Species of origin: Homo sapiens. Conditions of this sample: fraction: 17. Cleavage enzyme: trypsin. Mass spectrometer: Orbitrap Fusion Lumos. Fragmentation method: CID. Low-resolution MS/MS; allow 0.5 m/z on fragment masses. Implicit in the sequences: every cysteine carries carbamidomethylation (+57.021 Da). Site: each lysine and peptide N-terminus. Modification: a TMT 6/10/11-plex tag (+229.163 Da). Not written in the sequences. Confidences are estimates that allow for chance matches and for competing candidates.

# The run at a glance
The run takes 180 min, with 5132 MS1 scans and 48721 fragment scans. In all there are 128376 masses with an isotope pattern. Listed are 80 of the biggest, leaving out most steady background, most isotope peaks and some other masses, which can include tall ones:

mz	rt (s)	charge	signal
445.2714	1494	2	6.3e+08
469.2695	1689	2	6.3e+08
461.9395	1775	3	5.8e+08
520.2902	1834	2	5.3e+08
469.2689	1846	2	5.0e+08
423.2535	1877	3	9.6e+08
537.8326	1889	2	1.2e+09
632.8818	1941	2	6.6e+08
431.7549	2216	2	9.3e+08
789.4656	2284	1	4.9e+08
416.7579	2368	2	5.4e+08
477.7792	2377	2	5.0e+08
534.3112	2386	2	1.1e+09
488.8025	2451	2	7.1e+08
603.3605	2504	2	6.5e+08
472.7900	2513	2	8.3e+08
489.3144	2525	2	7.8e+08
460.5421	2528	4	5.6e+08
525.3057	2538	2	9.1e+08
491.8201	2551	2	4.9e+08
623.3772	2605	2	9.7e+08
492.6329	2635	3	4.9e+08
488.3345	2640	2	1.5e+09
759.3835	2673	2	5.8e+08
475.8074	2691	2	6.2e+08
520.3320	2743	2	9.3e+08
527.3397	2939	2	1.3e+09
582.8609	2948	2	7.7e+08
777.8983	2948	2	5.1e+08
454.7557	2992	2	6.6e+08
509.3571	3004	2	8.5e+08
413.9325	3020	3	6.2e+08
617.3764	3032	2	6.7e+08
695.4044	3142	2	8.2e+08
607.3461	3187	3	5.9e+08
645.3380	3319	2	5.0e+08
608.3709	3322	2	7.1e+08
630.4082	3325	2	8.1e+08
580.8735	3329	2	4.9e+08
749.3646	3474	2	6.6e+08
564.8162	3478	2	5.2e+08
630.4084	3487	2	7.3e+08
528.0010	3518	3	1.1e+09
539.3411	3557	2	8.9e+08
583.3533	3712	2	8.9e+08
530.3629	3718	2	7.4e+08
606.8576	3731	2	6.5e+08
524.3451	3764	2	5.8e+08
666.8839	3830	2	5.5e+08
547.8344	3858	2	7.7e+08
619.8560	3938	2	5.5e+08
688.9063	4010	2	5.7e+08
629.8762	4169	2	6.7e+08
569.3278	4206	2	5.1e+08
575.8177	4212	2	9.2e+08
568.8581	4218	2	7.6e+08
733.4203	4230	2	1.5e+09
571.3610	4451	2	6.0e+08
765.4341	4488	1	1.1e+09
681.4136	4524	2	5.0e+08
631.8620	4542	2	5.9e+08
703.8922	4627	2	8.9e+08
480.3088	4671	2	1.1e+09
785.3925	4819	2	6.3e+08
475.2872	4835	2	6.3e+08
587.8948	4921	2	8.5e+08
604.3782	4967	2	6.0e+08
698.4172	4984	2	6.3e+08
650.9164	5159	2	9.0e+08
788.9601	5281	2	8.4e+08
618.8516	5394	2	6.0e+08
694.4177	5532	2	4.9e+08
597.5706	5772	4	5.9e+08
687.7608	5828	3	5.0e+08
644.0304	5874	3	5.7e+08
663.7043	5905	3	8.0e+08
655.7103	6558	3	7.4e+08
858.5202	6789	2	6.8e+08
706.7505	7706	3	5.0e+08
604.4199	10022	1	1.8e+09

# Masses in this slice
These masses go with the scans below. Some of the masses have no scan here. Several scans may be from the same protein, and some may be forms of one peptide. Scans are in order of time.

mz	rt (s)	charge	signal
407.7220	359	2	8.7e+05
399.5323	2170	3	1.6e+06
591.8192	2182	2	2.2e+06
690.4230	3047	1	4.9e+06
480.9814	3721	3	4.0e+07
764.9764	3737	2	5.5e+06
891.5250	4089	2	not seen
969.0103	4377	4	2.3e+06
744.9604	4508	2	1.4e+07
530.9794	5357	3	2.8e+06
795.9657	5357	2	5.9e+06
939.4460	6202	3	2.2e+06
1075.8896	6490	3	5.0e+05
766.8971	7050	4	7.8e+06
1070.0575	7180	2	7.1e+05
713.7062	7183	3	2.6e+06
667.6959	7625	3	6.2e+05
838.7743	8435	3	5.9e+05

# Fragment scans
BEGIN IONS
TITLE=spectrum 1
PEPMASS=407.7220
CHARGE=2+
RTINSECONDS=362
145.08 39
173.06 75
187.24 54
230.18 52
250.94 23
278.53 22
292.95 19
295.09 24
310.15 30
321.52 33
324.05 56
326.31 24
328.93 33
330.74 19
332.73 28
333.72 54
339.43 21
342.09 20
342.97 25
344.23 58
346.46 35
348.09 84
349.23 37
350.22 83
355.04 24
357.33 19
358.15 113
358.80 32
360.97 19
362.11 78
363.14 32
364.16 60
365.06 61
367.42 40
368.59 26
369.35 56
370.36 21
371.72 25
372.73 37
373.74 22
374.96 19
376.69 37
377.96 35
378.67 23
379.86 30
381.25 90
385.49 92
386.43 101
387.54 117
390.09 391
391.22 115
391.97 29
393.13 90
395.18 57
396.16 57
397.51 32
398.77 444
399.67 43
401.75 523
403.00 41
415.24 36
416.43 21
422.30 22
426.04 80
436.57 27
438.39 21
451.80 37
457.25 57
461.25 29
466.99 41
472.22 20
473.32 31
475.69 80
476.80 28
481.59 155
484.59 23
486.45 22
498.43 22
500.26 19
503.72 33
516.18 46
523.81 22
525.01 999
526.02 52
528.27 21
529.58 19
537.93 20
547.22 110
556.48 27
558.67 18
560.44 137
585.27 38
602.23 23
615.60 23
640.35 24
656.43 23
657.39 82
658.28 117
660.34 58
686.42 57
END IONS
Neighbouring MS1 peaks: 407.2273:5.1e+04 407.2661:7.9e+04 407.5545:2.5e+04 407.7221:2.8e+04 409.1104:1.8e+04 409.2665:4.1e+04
Best hit: no peptide assigned

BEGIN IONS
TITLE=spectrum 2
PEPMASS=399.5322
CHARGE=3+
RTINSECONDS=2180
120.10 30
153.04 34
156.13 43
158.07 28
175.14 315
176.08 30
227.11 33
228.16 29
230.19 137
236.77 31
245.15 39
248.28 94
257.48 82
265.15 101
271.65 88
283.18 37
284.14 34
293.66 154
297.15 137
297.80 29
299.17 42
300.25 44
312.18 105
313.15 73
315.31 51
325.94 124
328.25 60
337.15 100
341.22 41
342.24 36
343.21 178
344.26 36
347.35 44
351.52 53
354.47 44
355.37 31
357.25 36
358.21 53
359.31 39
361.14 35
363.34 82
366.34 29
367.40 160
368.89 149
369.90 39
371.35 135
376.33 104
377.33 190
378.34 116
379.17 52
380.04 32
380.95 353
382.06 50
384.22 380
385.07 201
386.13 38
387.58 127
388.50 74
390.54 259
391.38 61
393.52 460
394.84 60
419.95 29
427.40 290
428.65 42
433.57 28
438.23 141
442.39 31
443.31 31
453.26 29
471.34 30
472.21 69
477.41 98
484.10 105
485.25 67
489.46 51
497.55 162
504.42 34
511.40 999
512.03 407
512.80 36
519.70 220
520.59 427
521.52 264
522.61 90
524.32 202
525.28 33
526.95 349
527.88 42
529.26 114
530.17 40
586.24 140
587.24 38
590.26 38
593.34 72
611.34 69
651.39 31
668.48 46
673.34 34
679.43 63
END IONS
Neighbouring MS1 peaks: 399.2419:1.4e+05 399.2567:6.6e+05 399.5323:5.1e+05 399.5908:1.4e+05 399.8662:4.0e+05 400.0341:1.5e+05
Best hit: FFSGGCHR
Match probability: 0.99
Protein: Tissue factor pathway inhibitor 2 (TFPI2, P48307)
Assignments: F immonium 120.10, y1 175.14, y4^2+ 265.15, y5^2+ 293.66, y2 312.18, b4-18^2+ 325.94, y6^2+ 337.15, b5^2+ 363.34, b1 377.33, prec-18^3+ 393.52, y3 472.21, b7^2+ 512.03, b2 524.32, b2 13C 525.28, y4 529.26, y4 13C 530.17, y5 586.24, y5 13C 587.24, b3 611.34, b4 668.48, y6 673.34

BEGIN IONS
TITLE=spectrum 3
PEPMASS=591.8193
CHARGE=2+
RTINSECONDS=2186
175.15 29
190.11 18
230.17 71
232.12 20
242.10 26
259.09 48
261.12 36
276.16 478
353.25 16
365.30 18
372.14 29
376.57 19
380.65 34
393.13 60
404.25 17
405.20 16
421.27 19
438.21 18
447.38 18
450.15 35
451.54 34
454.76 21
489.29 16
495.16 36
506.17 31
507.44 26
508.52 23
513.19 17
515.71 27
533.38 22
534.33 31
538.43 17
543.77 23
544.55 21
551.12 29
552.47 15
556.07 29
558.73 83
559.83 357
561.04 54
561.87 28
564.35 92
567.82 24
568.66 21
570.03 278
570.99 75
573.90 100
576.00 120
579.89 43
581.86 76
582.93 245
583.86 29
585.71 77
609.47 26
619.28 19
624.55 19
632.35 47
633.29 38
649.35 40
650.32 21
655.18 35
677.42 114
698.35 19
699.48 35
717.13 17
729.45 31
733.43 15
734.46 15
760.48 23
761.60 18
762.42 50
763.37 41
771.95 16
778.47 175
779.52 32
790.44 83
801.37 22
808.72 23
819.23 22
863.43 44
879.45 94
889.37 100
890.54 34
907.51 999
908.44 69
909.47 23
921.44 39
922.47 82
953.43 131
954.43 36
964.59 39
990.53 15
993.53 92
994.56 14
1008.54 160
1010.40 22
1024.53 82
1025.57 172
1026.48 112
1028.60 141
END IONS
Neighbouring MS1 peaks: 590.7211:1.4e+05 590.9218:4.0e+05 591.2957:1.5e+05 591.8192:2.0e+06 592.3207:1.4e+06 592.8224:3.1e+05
Best hit: YGNLTETR
Match probability: 0.99
Protein: Angiomotin-like protein 2 (AMOTL2, Q9Y2J4)
Assignments: y1 175.15, y2 276.16, b3 564.35, prec-18^2+ 582.93, b4 677.42, b5-18 760.48, b5 778.47, b5 13C 779.52, y7 790.44, b6 907.51, b6 13C 908.44, b7 1008.54

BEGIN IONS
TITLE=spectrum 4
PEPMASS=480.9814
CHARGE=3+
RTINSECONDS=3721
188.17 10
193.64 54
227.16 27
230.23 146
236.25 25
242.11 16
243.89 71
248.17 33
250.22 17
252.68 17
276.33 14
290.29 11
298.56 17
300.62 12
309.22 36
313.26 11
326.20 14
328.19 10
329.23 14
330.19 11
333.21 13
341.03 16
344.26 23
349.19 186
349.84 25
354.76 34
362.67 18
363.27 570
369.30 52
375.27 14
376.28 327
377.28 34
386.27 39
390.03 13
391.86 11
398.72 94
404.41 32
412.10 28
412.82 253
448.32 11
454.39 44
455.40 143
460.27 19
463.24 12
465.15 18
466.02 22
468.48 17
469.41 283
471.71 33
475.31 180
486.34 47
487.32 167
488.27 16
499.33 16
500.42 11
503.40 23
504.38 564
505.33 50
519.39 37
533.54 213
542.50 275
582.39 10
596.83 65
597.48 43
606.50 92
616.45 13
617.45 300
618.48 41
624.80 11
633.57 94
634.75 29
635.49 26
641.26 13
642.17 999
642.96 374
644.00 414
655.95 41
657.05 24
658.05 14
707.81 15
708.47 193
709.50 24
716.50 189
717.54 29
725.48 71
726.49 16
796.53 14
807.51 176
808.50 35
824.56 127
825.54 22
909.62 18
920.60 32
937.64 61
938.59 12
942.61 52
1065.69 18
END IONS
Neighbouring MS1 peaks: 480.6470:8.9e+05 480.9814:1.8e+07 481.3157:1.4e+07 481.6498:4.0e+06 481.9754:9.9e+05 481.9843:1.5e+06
Best hit: RLPEVIQK
Match probability: 0.99
Protein: REST corepressor 1 (RCOR1, Q9UKL0)
Assignments: b1^2+ 193.64, y3^2+ 309.22, b4^2+ 363.27, y1 376.28, y1 13C 377.28, b1 386.27, b5^2+ 412.82, b6^2+ 469.41, prec-18^3+ 475.31, y2-18 486.34, y2-17 487.32, y2-17 13C 488.27, y2 504.38, y2 13C 505.33, y7-18^2+ 519.39, b7^2+ 533.54, y3 617.45, y3 13C 618.48, b4-17 708.47, b4-17 13C 709.50, y4 716.50, y4 13C 717.54, b4 725.48, b4 13C 726.49, b5-17 807.51, b5-17 13C 808.50, b5 824.56, b5 13C 825.54, b6-17 920.60, b6 937.64, b6 13C 938.59, y6 942.61

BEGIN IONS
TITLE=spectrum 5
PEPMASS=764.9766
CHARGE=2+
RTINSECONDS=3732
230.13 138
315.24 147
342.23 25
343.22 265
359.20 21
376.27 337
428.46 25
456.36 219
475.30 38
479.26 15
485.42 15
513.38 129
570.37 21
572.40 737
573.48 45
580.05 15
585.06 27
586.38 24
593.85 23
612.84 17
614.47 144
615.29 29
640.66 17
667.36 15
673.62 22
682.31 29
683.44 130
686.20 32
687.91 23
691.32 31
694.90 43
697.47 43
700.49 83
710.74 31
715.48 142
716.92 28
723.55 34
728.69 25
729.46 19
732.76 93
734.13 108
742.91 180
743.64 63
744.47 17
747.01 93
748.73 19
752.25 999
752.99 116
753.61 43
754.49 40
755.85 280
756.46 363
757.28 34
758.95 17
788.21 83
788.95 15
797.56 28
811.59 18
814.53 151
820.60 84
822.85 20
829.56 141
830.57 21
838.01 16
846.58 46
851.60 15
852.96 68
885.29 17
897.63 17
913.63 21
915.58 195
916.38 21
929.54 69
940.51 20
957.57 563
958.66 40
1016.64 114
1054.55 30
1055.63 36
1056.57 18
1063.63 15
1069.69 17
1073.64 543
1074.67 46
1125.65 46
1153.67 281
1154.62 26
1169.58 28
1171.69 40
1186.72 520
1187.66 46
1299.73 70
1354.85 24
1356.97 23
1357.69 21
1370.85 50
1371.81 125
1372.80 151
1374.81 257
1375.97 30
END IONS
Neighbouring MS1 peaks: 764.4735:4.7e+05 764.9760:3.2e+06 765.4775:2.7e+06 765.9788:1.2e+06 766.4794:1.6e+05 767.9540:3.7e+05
Best hit: IIGTTNQPVK
Match probability: 0.99
Protein: Neuron navigator 1 (NAV1, Q8NEY1)
Assignments: a1 315.24, b1 343.22, y1-17 359.20, y1 376.27, a2 428.46, b2 456.36, y2 475.30, a3 485.42, b3 513.38, y3 572.40, y3 13C 573.48, a4 586.38, y9^2+ 593.85, b4 614.47, b4 13C 615.29, y4-17 683.44, b5-18 697.47, y4 700.49, b5 715.48, prec-18^2+ 756.46, y5-17 797.56, y5 814.53, b6 829.56, b6 13C 830.57, y6 915.58, a7 929.54, b7-17 940.51, b7 957.57, b7 13C 958.66, y7 1016.64, b8 1054.55, y8-18 1055.63, y8 1073.64, y8 13C 1074.67, a9 1125.65, b9 1153.67, b9 13C 1154.62, y9 1186.72, y9 13C 1187.66

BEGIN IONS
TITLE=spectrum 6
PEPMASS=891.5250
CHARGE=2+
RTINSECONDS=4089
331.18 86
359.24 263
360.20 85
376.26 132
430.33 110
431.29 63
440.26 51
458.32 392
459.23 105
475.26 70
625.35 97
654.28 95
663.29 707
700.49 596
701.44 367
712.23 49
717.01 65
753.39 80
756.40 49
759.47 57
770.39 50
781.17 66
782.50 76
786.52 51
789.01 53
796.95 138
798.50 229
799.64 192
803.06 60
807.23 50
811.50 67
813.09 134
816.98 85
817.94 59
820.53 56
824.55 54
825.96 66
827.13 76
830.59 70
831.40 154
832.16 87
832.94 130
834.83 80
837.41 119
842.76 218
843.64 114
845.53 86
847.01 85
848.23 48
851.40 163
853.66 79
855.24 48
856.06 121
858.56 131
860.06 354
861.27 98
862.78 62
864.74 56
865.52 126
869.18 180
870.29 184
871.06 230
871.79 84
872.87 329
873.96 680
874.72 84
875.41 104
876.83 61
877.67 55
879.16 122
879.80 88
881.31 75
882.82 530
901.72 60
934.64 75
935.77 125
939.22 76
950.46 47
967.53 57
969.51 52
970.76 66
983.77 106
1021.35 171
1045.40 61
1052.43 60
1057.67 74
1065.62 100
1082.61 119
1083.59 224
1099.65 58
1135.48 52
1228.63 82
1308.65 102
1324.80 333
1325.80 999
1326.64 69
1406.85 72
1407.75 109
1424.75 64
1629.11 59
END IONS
Best hit: EVPPTETVPQVK
Match probability: 0.99
Protein: REST corepressor 1 (RCOR1, Q9UKL0)
Assignments: a1 331.18, b1 359.24, b1 13C 360.20, y1 376.26, a2 430.33, b2-18 440.26, b2 458.32, b2 13C 459.23, y2 475.26, y10^2+ 663.29, y4 700.49, b5 753.39, y5-17 782.50, prec-18^2+ 882.82, b8 1082.61, y10 1324.80

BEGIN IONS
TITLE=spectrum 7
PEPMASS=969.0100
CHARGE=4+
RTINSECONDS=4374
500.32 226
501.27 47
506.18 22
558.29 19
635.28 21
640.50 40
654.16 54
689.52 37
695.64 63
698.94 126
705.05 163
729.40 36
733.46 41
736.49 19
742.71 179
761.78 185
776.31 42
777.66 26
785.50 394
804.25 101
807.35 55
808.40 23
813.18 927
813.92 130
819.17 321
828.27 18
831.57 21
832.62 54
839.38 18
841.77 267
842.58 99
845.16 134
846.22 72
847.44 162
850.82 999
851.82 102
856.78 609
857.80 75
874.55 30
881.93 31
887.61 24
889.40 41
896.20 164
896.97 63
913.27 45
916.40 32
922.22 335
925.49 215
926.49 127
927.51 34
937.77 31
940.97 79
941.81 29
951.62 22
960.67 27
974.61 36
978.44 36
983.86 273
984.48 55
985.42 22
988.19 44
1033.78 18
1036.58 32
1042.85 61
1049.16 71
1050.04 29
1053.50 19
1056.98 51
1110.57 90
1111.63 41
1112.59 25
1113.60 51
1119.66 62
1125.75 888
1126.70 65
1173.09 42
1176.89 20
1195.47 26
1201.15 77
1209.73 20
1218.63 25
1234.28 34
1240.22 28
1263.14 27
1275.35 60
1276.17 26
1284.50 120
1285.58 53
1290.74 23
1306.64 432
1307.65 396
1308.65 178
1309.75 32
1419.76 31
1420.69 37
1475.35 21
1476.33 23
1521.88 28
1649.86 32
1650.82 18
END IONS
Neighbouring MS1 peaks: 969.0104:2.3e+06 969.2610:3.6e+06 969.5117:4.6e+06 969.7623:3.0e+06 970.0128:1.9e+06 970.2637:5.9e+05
Best hit: EGAAPGAARPTAPNAQTPSHLGATLPVGQPVGGDPEVR
Match probability: 0.99
Protein: SHC-transforming protein 1 (SHC1, P29353)
Assignments: y4 500.32, y4 13C 501.27, b4 558.29, b20^3+ 705.05, y7 729.40, b21^3+ 742.71, b22^3+ 761.78, b23^3+ 785.50, b24^3+ 819.17, b25^3+ 856.78, b17^2+ 896.20, b27^3+ 922.22, y9 925.49, y9 13C 926.49, b29^3+ 983.86, b19^2+ 988.19, y10 1053.50, y11 1110.57, y11 13C 1111.63, b34^3+ 1125.75, y12 1209.73, b25^2+ 1284.50, y13 1306.64, y13 13C 1307.65, y14 1419.76

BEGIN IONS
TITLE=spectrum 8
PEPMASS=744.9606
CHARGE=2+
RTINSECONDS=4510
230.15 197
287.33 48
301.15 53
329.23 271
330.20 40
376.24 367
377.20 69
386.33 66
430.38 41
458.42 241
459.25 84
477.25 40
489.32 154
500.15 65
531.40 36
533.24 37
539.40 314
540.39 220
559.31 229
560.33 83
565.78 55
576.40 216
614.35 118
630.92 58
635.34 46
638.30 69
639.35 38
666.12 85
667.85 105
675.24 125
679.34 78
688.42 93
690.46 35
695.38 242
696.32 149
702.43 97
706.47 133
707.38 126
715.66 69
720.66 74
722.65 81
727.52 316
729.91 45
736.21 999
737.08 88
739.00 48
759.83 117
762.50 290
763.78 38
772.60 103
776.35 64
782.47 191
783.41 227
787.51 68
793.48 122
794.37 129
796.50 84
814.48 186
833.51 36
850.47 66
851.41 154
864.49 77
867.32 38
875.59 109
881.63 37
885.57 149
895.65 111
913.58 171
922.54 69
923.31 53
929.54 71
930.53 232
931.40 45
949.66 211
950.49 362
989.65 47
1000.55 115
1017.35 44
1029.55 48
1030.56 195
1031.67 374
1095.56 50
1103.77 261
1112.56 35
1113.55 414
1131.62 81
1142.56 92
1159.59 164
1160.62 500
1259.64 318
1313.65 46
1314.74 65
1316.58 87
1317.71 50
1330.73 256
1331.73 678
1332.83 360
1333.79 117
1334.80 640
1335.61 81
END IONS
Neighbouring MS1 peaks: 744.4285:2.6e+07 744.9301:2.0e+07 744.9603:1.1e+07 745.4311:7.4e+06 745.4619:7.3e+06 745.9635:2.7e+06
Best hit: GVNNISVSLK
Match probability: 0.98
Protein: Neuron navigator 1 (NAV1, Q8NEY1)
Assignments: b1 287.33, y1 376.24, y1 13C 377.20, b2 386.33, y2 489.32, b3 500.15, y3-17 559.31, y3-17 13C 560.33, y3 576.40, b4 614.35, y4 675.24, b5 727.52, prec-18^2+ 736.21, y5 762.50, b6-18 796.50, b6 814.48, y6 875.59, b7-18 895.65, b7 913.58, y7 989.65, b8 1000.55, b9-18 1095.56, y8 1103.77, b9 1113.55

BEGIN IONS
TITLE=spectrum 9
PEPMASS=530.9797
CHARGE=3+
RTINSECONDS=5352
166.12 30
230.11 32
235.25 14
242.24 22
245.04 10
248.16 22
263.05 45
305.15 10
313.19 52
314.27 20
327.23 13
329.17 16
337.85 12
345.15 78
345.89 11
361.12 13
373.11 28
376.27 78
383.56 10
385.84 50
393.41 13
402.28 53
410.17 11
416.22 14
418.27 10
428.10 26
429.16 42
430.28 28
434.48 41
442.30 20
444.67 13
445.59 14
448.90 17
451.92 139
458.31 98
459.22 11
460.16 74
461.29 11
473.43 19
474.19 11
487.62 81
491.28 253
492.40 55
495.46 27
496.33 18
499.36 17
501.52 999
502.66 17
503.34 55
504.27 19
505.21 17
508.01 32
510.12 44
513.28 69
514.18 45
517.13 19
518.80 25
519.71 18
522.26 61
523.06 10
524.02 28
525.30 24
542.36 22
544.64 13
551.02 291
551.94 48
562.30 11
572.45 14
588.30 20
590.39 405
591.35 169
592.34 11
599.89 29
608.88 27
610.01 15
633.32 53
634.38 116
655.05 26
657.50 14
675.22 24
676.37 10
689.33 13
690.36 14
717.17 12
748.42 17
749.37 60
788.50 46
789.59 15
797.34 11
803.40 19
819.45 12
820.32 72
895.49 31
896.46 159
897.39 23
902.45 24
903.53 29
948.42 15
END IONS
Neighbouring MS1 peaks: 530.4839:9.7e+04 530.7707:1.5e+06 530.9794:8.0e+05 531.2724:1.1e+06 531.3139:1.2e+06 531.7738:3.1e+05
Best hit: FNPSLNVVDK
Match probability: 0.99
Protein: Palmitoyltransferase ZDHHC13 (ZDHHC13, Q8IUH4)
Assignments: y1 376.27, y5^2+ 402.28, b6^2+ 451.92, y2 or b2 491.28, b7^2+ 501.52, y8^2+ or b8^2+ 551.02, b3 588.30, y3 590.39, y3 13C 591.35, b5 788.50, b5 13C 789.59, b6 902.45

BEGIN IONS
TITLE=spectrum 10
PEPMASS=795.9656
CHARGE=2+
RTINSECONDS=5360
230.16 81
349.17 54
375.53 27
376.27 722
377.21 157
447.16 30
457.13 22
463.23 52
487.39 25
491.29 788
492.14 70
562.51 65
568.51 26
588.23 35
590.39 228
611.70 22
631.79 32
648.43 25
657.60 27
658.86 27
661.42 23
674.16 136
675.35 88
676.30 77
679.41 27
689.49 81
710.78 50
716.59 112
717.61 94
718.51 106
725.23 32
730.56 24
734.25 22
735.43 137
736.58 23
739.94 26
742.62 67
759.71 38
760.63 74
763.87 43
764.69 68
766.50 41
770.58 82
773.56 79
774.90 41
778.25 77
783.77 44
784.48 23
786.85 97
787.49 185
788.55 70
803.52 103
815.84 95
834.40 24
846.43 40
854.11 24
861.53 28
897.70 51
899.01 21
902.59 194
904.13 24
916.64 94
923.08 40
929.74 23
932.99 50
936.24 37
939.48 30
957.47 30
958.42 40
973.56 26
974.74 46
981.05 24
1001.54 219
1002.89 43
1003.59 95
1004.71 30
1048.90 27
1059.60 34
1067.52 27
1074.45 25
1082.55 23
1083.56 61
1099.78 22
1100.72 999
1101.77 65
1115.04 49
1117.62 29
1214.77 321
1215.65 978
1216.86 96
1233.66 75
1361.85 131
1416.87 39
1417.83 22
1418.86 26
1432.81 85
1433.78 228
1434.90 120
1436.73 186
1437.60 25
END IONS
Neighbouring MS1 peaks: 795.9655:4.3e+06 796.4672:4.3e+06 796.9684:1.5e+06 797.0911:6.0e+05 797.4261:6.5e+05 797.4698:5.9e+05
The same neutral mass as scan 9, at another charge and at about the same time. The peaks in common include that scan's b6, y1 and y3.
Best hit: FNPSLNVVDK
Match probability: 0.99
Protein: Palmitoyltransferase ZDHHC13 (ZDHHC13, Q8IUH4)
Assignments: a1 349.17, y1 376.27, b1 377.21, a2 463.23, y2 or b2 491.29, y3 590.39, b4 675.35, y4 689.49, b5-18 770.58, prec-18^2+ 786.85, y5 803.52, b6 902.59, y6 916.64, a7 973.56, b7 1001.54, y7 1003.59, y7 13C 1004.71, y8 1100.72, y8 13C 1101.77, y9 1214.77, b9 1215.65

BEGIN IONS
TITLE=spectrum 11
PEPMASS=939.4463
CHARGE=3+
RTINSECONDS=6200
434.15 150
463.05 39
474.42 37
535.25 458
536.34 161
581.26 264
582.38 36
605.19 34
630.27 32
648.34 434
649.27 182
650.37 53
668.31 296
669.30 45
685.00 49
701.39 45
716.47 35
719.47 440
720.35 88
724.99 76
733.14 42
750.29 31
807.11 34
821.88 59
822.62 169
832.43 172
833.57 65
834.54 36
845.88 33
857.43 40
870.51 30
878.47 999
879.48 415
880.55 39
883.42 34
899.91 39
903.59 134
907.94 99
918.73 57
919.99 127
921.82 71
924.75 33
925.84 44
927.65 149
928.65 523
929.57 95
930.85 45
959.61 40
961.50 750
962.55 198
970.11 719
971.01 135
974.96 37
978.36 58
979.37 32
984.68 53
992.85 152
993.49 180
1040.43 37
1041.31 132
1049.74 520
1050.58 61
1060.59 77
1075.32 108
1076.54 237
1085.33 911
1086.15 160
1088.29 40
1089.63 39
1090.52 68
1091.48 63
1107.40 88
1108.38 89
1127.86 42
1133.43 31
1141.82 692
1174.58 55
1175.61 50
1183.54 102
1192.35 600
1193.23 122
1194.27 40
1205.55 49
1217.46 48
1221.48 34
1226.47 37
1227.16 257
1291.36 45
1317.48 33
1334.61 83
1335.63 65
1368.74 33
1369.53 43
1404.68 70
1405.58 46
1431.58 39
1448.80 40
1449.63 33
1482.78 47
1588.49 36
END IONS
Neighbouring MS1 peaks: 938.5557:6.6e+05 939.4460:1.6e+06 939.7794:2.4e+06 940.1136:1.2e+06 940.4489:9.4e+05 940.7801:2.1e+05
Best hit: STYSPLPDDYNCNVELALTSDGR
Match probability: 0.99
Protein: Large ribosomal subunit protein mL42 (MRPL42, Q9Y6G3)
Assignments: y4 434.15, y5 535.25, y5 13C 536.34, b3 581.26, b3 13C 582.38, y6-18 630.27, y6 648.34, y6 13C 649.27, b4 668.31, b4 13C 669.30, y7-18 701.39, y7 719.47, y7 13C 720.35, y13^2+ 724.99, b12^2+ 821.88, y8 832.43, y8 13C 833.57, b6 878.47, b6 13C 879.48, b14^2+ 928.65, y9 961.50, y9 13C 962.55, y17^2+ 970.11, b15^2+ 992.85, b16^2+ 1049.74, y10 1060.59, y19^2+ 1075.32, b17^2+ 1085.33, b8 1090.52, b18^2+ 1141.82, y11 1174.58, y11 13C 1175.61, b19-18^2+ or b19-17^2+ 1183.54, b19^2+ 1192.35, b9 1205.55, y12 1334.61, y12 13C 1335.63, b10 1368.74, y13 1448.80, y13 13C 1449.63, b11 1482.78

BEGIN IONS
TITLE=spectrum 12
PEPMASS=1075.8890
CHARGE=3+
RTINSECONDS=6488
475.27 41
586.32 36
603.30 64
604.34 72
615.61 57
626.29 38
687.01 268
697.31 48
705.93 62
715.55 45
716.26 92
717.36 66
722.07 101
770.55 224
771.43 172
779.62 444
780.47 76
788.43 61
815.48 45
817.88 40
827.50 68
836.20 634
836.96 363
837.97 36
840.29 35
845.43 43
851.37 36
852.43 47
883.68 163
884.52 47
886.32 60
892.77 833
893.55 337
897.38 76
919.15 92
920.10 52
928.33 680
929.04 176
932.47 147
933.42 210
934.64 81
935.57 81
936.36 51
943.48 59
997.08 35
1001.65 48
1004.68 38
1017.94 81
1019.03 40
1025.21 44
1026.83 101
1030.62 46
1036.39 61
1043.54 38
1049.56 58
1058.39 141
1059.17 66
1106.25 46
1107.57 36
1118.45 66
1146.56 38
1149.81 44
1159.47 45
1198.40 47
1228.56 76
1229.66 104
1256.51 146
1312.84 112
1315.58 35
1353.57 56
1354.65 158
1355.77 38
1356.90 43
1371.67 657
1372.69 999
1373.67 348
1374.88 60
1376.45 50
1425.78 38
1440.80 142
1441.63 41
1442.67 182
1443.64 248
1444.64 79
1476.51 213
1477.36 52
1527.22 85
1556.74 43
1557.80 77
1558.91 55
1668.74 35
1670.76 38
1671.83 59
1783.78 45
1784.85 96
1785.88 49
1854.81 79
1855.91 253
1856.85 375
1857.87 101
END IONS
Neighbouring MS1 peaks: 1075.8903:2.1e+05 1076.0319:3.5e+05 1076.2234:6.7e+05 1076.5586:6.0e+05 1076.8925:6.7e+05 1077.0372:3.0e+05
Best hit: GGAGTGGTGSPQASLEILAPEDSQVLQQATR
Match probability: 0.99
Protein: Angiomotin-like protein 2 (AMOTL2, Q9Y2J4)
Assignments: y4 475.27, y5 603.30, y6 716.26, y13^2+ 722.07, b16-18^2+ or b8-18 770.55, b16^2+ 779.62, b8 788.43, y7 815.48, b17^2+ 836.20, b9 845.43, b18-18^2+ 883.68, b18^2+ 892.77, b19-18^2+ 919.15, b19^2+ 928.33, b10 932.47, y8 943.48, y9 1030.62, b13 1228.56, y11-18 1256.51, b14 1315.58, y12-18 1353.57, y12-17 1354.65, y12-17 13C 1355.77, y12 1371.67, y13 1442.67, b16 1557.80, b16 13C 1558.91, y15 1668.74, b17 1670.76, b18 1783.78, b19 1854.81

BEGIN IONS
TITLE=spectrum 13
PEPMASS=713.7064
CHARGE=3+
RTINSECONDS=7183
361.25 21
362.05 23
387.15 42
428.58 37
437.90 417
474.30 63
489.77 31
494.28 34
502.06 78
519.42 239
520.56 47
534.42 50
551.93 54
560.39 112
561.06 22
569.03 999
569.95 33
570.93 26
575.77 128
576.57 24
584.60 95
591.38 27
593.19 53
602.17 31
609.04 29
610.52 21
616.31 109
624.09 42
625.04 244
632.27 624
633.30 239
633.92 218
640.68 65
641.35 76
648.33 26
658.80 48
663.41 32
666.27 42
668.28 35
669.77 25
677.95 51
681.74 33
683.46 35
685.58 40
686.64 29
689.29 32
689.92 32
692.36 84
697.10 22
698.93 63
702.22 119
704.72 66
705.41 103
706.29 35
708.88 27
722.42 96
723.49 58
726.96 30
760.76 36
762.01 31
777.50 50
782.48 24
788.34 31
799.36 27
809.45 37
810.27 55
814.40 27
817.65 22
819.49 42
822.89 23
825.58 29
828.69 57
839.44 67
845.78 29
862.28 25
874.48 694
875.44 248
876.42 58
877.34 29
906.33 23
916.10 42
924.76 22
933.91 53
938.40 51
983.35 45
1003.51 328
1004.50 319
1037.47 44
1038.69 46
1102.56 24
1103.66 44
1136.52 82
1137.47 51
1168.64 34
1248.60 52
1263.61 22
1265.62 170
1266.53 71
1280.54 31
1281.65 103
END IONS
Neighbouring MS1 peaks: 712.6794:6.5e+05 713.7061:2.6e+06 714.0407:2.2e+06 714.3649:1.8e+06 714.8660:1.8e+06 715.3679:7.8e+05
Best hit: MLTFSNNVEPAN(deam)GFLVR
Match probability: 0.95
Protein: Neuron navigator 1 (NAV1, Q8NEY1)
Assignments: b1 361.25, y8^2+ 437.90, b2 474.30, b7^2+ 519.42, y4 534.42, b8^2+ 569.03, y5 591.38, b4-17 705.41, b4 722.42, b4 13C 723.49, y7 777.50, b5 809.45, y8 874.48, y8 13C 875.44, y9 1003.51, b7 1037.47, y10 1102.56, b8 1136.52, b8 13C 1137.47, b9 1265.62, b9 13C 1266.53

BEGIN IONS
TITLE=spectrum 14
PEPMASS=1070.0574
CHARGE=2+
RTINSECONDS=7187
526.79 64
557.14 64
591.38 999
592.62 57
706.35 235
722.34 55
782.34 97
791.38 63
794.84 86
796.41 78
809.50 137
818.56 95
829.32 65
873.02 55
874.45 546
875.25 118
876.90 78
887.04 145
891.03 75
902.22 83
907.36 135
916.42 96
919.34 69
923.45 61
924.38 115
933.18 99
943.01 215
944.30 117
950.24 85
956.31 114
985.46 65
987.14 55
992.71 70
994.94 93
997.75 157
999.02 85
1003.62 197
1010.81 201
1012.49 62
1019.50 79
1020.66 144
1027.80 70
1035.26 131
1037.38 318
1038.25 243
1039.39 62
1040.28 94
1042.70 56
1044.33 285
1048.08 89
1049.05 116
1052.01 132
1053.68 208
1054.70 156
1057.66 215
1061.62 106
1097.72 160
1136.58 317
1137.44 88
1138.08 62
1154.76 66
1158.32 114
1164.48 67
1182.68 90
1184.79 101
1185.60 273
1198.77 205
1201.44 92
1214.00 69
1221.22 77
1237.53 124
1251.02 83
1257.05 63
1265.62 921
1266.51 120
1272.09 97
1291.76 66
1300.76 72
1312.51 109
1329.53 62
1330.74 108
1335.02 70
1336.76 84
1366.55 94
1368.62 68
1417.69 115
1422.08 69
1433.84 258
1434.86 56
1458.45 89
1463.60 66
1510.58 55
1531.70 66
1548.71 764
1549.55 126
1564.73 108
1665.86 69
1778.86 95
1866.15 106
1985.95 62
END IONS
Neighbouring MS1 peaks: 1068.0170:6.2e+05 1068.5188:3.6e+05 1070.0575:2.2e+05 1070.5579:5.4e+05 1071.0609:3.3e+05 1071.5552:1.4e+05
Same neutral mass as scan 13, at another charge and at about the same time. Recurring here: that scan's b4, b5, b7, b8, b9, y5, y8 and y9.
Best hit: MLTFSNNVEPAN(deam)GFLVR
Match probability: 0.99
Protein: Neuron navigator 1 (NAV1, Q8NEY1)
Assignments: y5 591.38, y6 706.35, b4 722.34, b5-18 791.38, b5 809.50, y8 874.45, b6 923.45, y9-18 985.46, y9 1003.62, b7-18 1019.50, b7 1037.38, b7 13C 1038.25, b8 1136.58, b8 13C 1137.44, b9 1265.62, b9 13C 1266.51, y12 1330.74, y13 1417.69, b11 1433.84, b11 13C 1434.86, b12-17 1531.70, b12 1548.71, b12 13C 1549.55, y14 1564.73, y15 1665.86, y16 1778.86

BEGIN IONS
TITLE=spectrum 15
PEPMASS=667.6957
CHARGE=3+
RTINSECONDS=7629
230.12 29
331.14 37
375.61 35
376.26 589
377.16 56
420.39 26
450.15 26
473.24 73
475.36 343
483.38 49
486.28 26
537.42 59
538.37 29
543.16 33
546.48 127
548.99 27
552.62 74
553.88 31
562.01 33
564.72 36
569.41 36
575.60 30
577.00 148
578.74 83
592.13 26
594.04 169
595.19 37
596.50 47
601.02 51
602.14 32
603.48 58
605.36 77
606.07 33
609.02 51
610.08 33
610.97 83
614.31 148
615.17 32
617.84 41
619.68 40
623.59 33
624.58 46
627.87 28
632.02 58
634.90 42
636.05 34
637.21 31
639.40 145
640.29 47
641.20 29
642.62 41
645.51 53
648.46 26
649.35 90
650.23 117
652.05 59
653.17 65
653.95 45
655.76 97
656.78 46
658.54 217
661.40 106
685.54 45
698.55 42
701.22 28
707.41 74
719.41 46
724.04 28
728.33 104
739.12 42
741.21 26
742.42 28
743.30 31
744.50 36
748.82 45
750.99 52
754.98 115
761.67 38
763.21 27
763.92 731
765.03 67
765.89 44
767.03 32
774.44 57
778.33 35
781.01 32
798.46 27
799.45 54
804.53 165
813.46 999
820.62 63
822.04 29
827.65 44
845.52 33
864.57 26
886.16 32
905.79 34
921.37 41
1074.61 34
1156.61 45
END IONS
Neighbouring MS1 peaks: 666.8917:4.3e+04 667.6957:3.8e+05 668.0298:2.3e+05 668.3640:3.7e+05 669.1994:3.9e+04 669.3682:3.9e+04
Best hit: unidentified

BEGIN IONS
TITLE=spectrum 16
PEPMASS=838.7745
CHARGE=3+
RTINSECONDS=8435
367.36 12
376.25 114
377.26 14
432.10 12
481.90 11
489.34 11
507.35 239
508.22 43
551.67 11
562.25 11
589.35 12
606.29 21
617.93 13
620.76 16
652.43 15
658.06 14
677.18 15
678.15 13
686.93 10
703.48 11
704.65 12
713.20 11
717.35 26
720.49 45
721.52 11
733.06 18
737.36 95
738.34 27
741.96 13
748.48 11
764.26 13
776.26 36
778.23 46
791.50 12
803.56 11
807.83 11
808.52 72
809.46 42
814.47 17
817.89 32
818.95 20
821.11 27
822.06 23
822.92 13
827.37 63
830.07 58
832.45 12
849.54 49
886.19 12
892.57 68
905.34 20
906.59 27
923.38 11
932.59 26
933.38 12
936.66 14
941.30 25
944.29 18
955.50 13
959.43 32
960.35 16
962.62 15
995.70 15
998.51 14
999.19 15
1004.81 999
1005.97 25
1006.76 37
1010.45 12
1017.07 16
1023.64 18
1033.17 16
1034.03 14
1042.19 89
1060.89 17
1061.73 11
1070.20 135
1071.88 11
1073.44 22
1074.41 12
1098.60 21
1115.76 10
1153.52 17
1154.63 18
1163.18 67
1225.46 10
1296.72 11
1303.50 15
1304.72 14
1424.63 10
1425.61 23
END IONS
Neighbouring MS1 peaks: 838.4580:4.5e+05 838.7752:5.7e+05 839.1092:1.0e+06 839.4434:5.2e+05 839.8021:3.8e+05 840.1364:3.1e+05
Best hit: TWYGVPGYAAEQLENVMK
Match probability: 0.99
Protein: Lysine-specific demethylase 5B (KDM5B, Q9UGL1)
Assignments: y1 376.25, y1 13C 377.26, y2 507.35, y2 13C 508.22, y3 606.29, y4 720.49, y4 13C 721.52, b4 737.36, b4 13C 738.34, a5 808.52, y5 849.54, b16^2+ 1004.81, b17^2+ 1070.20

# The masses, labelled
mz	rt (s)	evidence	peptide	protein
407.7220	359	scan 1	not assigned	-
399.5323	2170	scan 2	FFSGGCHR	TFPI2
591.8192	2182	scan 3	YGNLTETR	AMOTL2
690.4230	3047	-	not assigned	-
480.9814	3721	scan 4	RLPEVIQK	RCOR1
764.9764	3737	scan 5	IIGTTNQPVK	NAV1
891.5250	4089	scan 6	EVPPTETVPQVK	RCOR1
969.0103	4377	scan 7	EGAAPGAARPTAPNAQTPSHLGATLPVGQPVGGDPEVR	SHC1
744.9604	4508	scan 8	GVNNISVSLK	NAV1
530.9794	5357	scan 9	FNPSLNVVDK	ZDHHC13
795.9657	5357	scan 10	FNPSLNVVDK	ZDHHC13
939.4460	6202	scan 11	STYSPLPDDYNCNVELALTSDGR	MRPL42
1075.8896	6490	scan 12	GGAGTGGTGSPQASLEILAPEDSQVLQQATR	AMOTL2
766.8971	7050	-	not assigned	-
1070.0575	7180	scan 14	MLTFSNNVEPAN(deam)GFLVR	NAV1
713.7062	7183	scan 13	MLTFSNNVEPAN(deam)GFLVR	NAV1
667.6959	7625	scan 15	not assigned	-
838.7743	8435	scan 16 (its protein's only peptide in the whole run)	TWYGVPGYAAEQLENVMK	KDM5B (rests on one peptide)

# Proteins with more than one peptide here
- Scans 3 and 12: 2 peptides of Angiomotin-like protein 2 (AMOTL2, Q9Y2J4). These scans cover residues 22-29 and 41-71 of its 779 residues.
- Scans 4 and 6: 2 peptides of REST corepressor 1 (RCOR1, Q9UKL0). These scans cover residues 286-297 and 374-381 of its 485 residues.
- Scans 5, 8, 13 and 14: 3 peptides of Neuron navigator 1 (NAV1, Q8NEY1). These scans cover residues 1511-1520, 1654-1663 and 1676-1692 of its 1877 residues.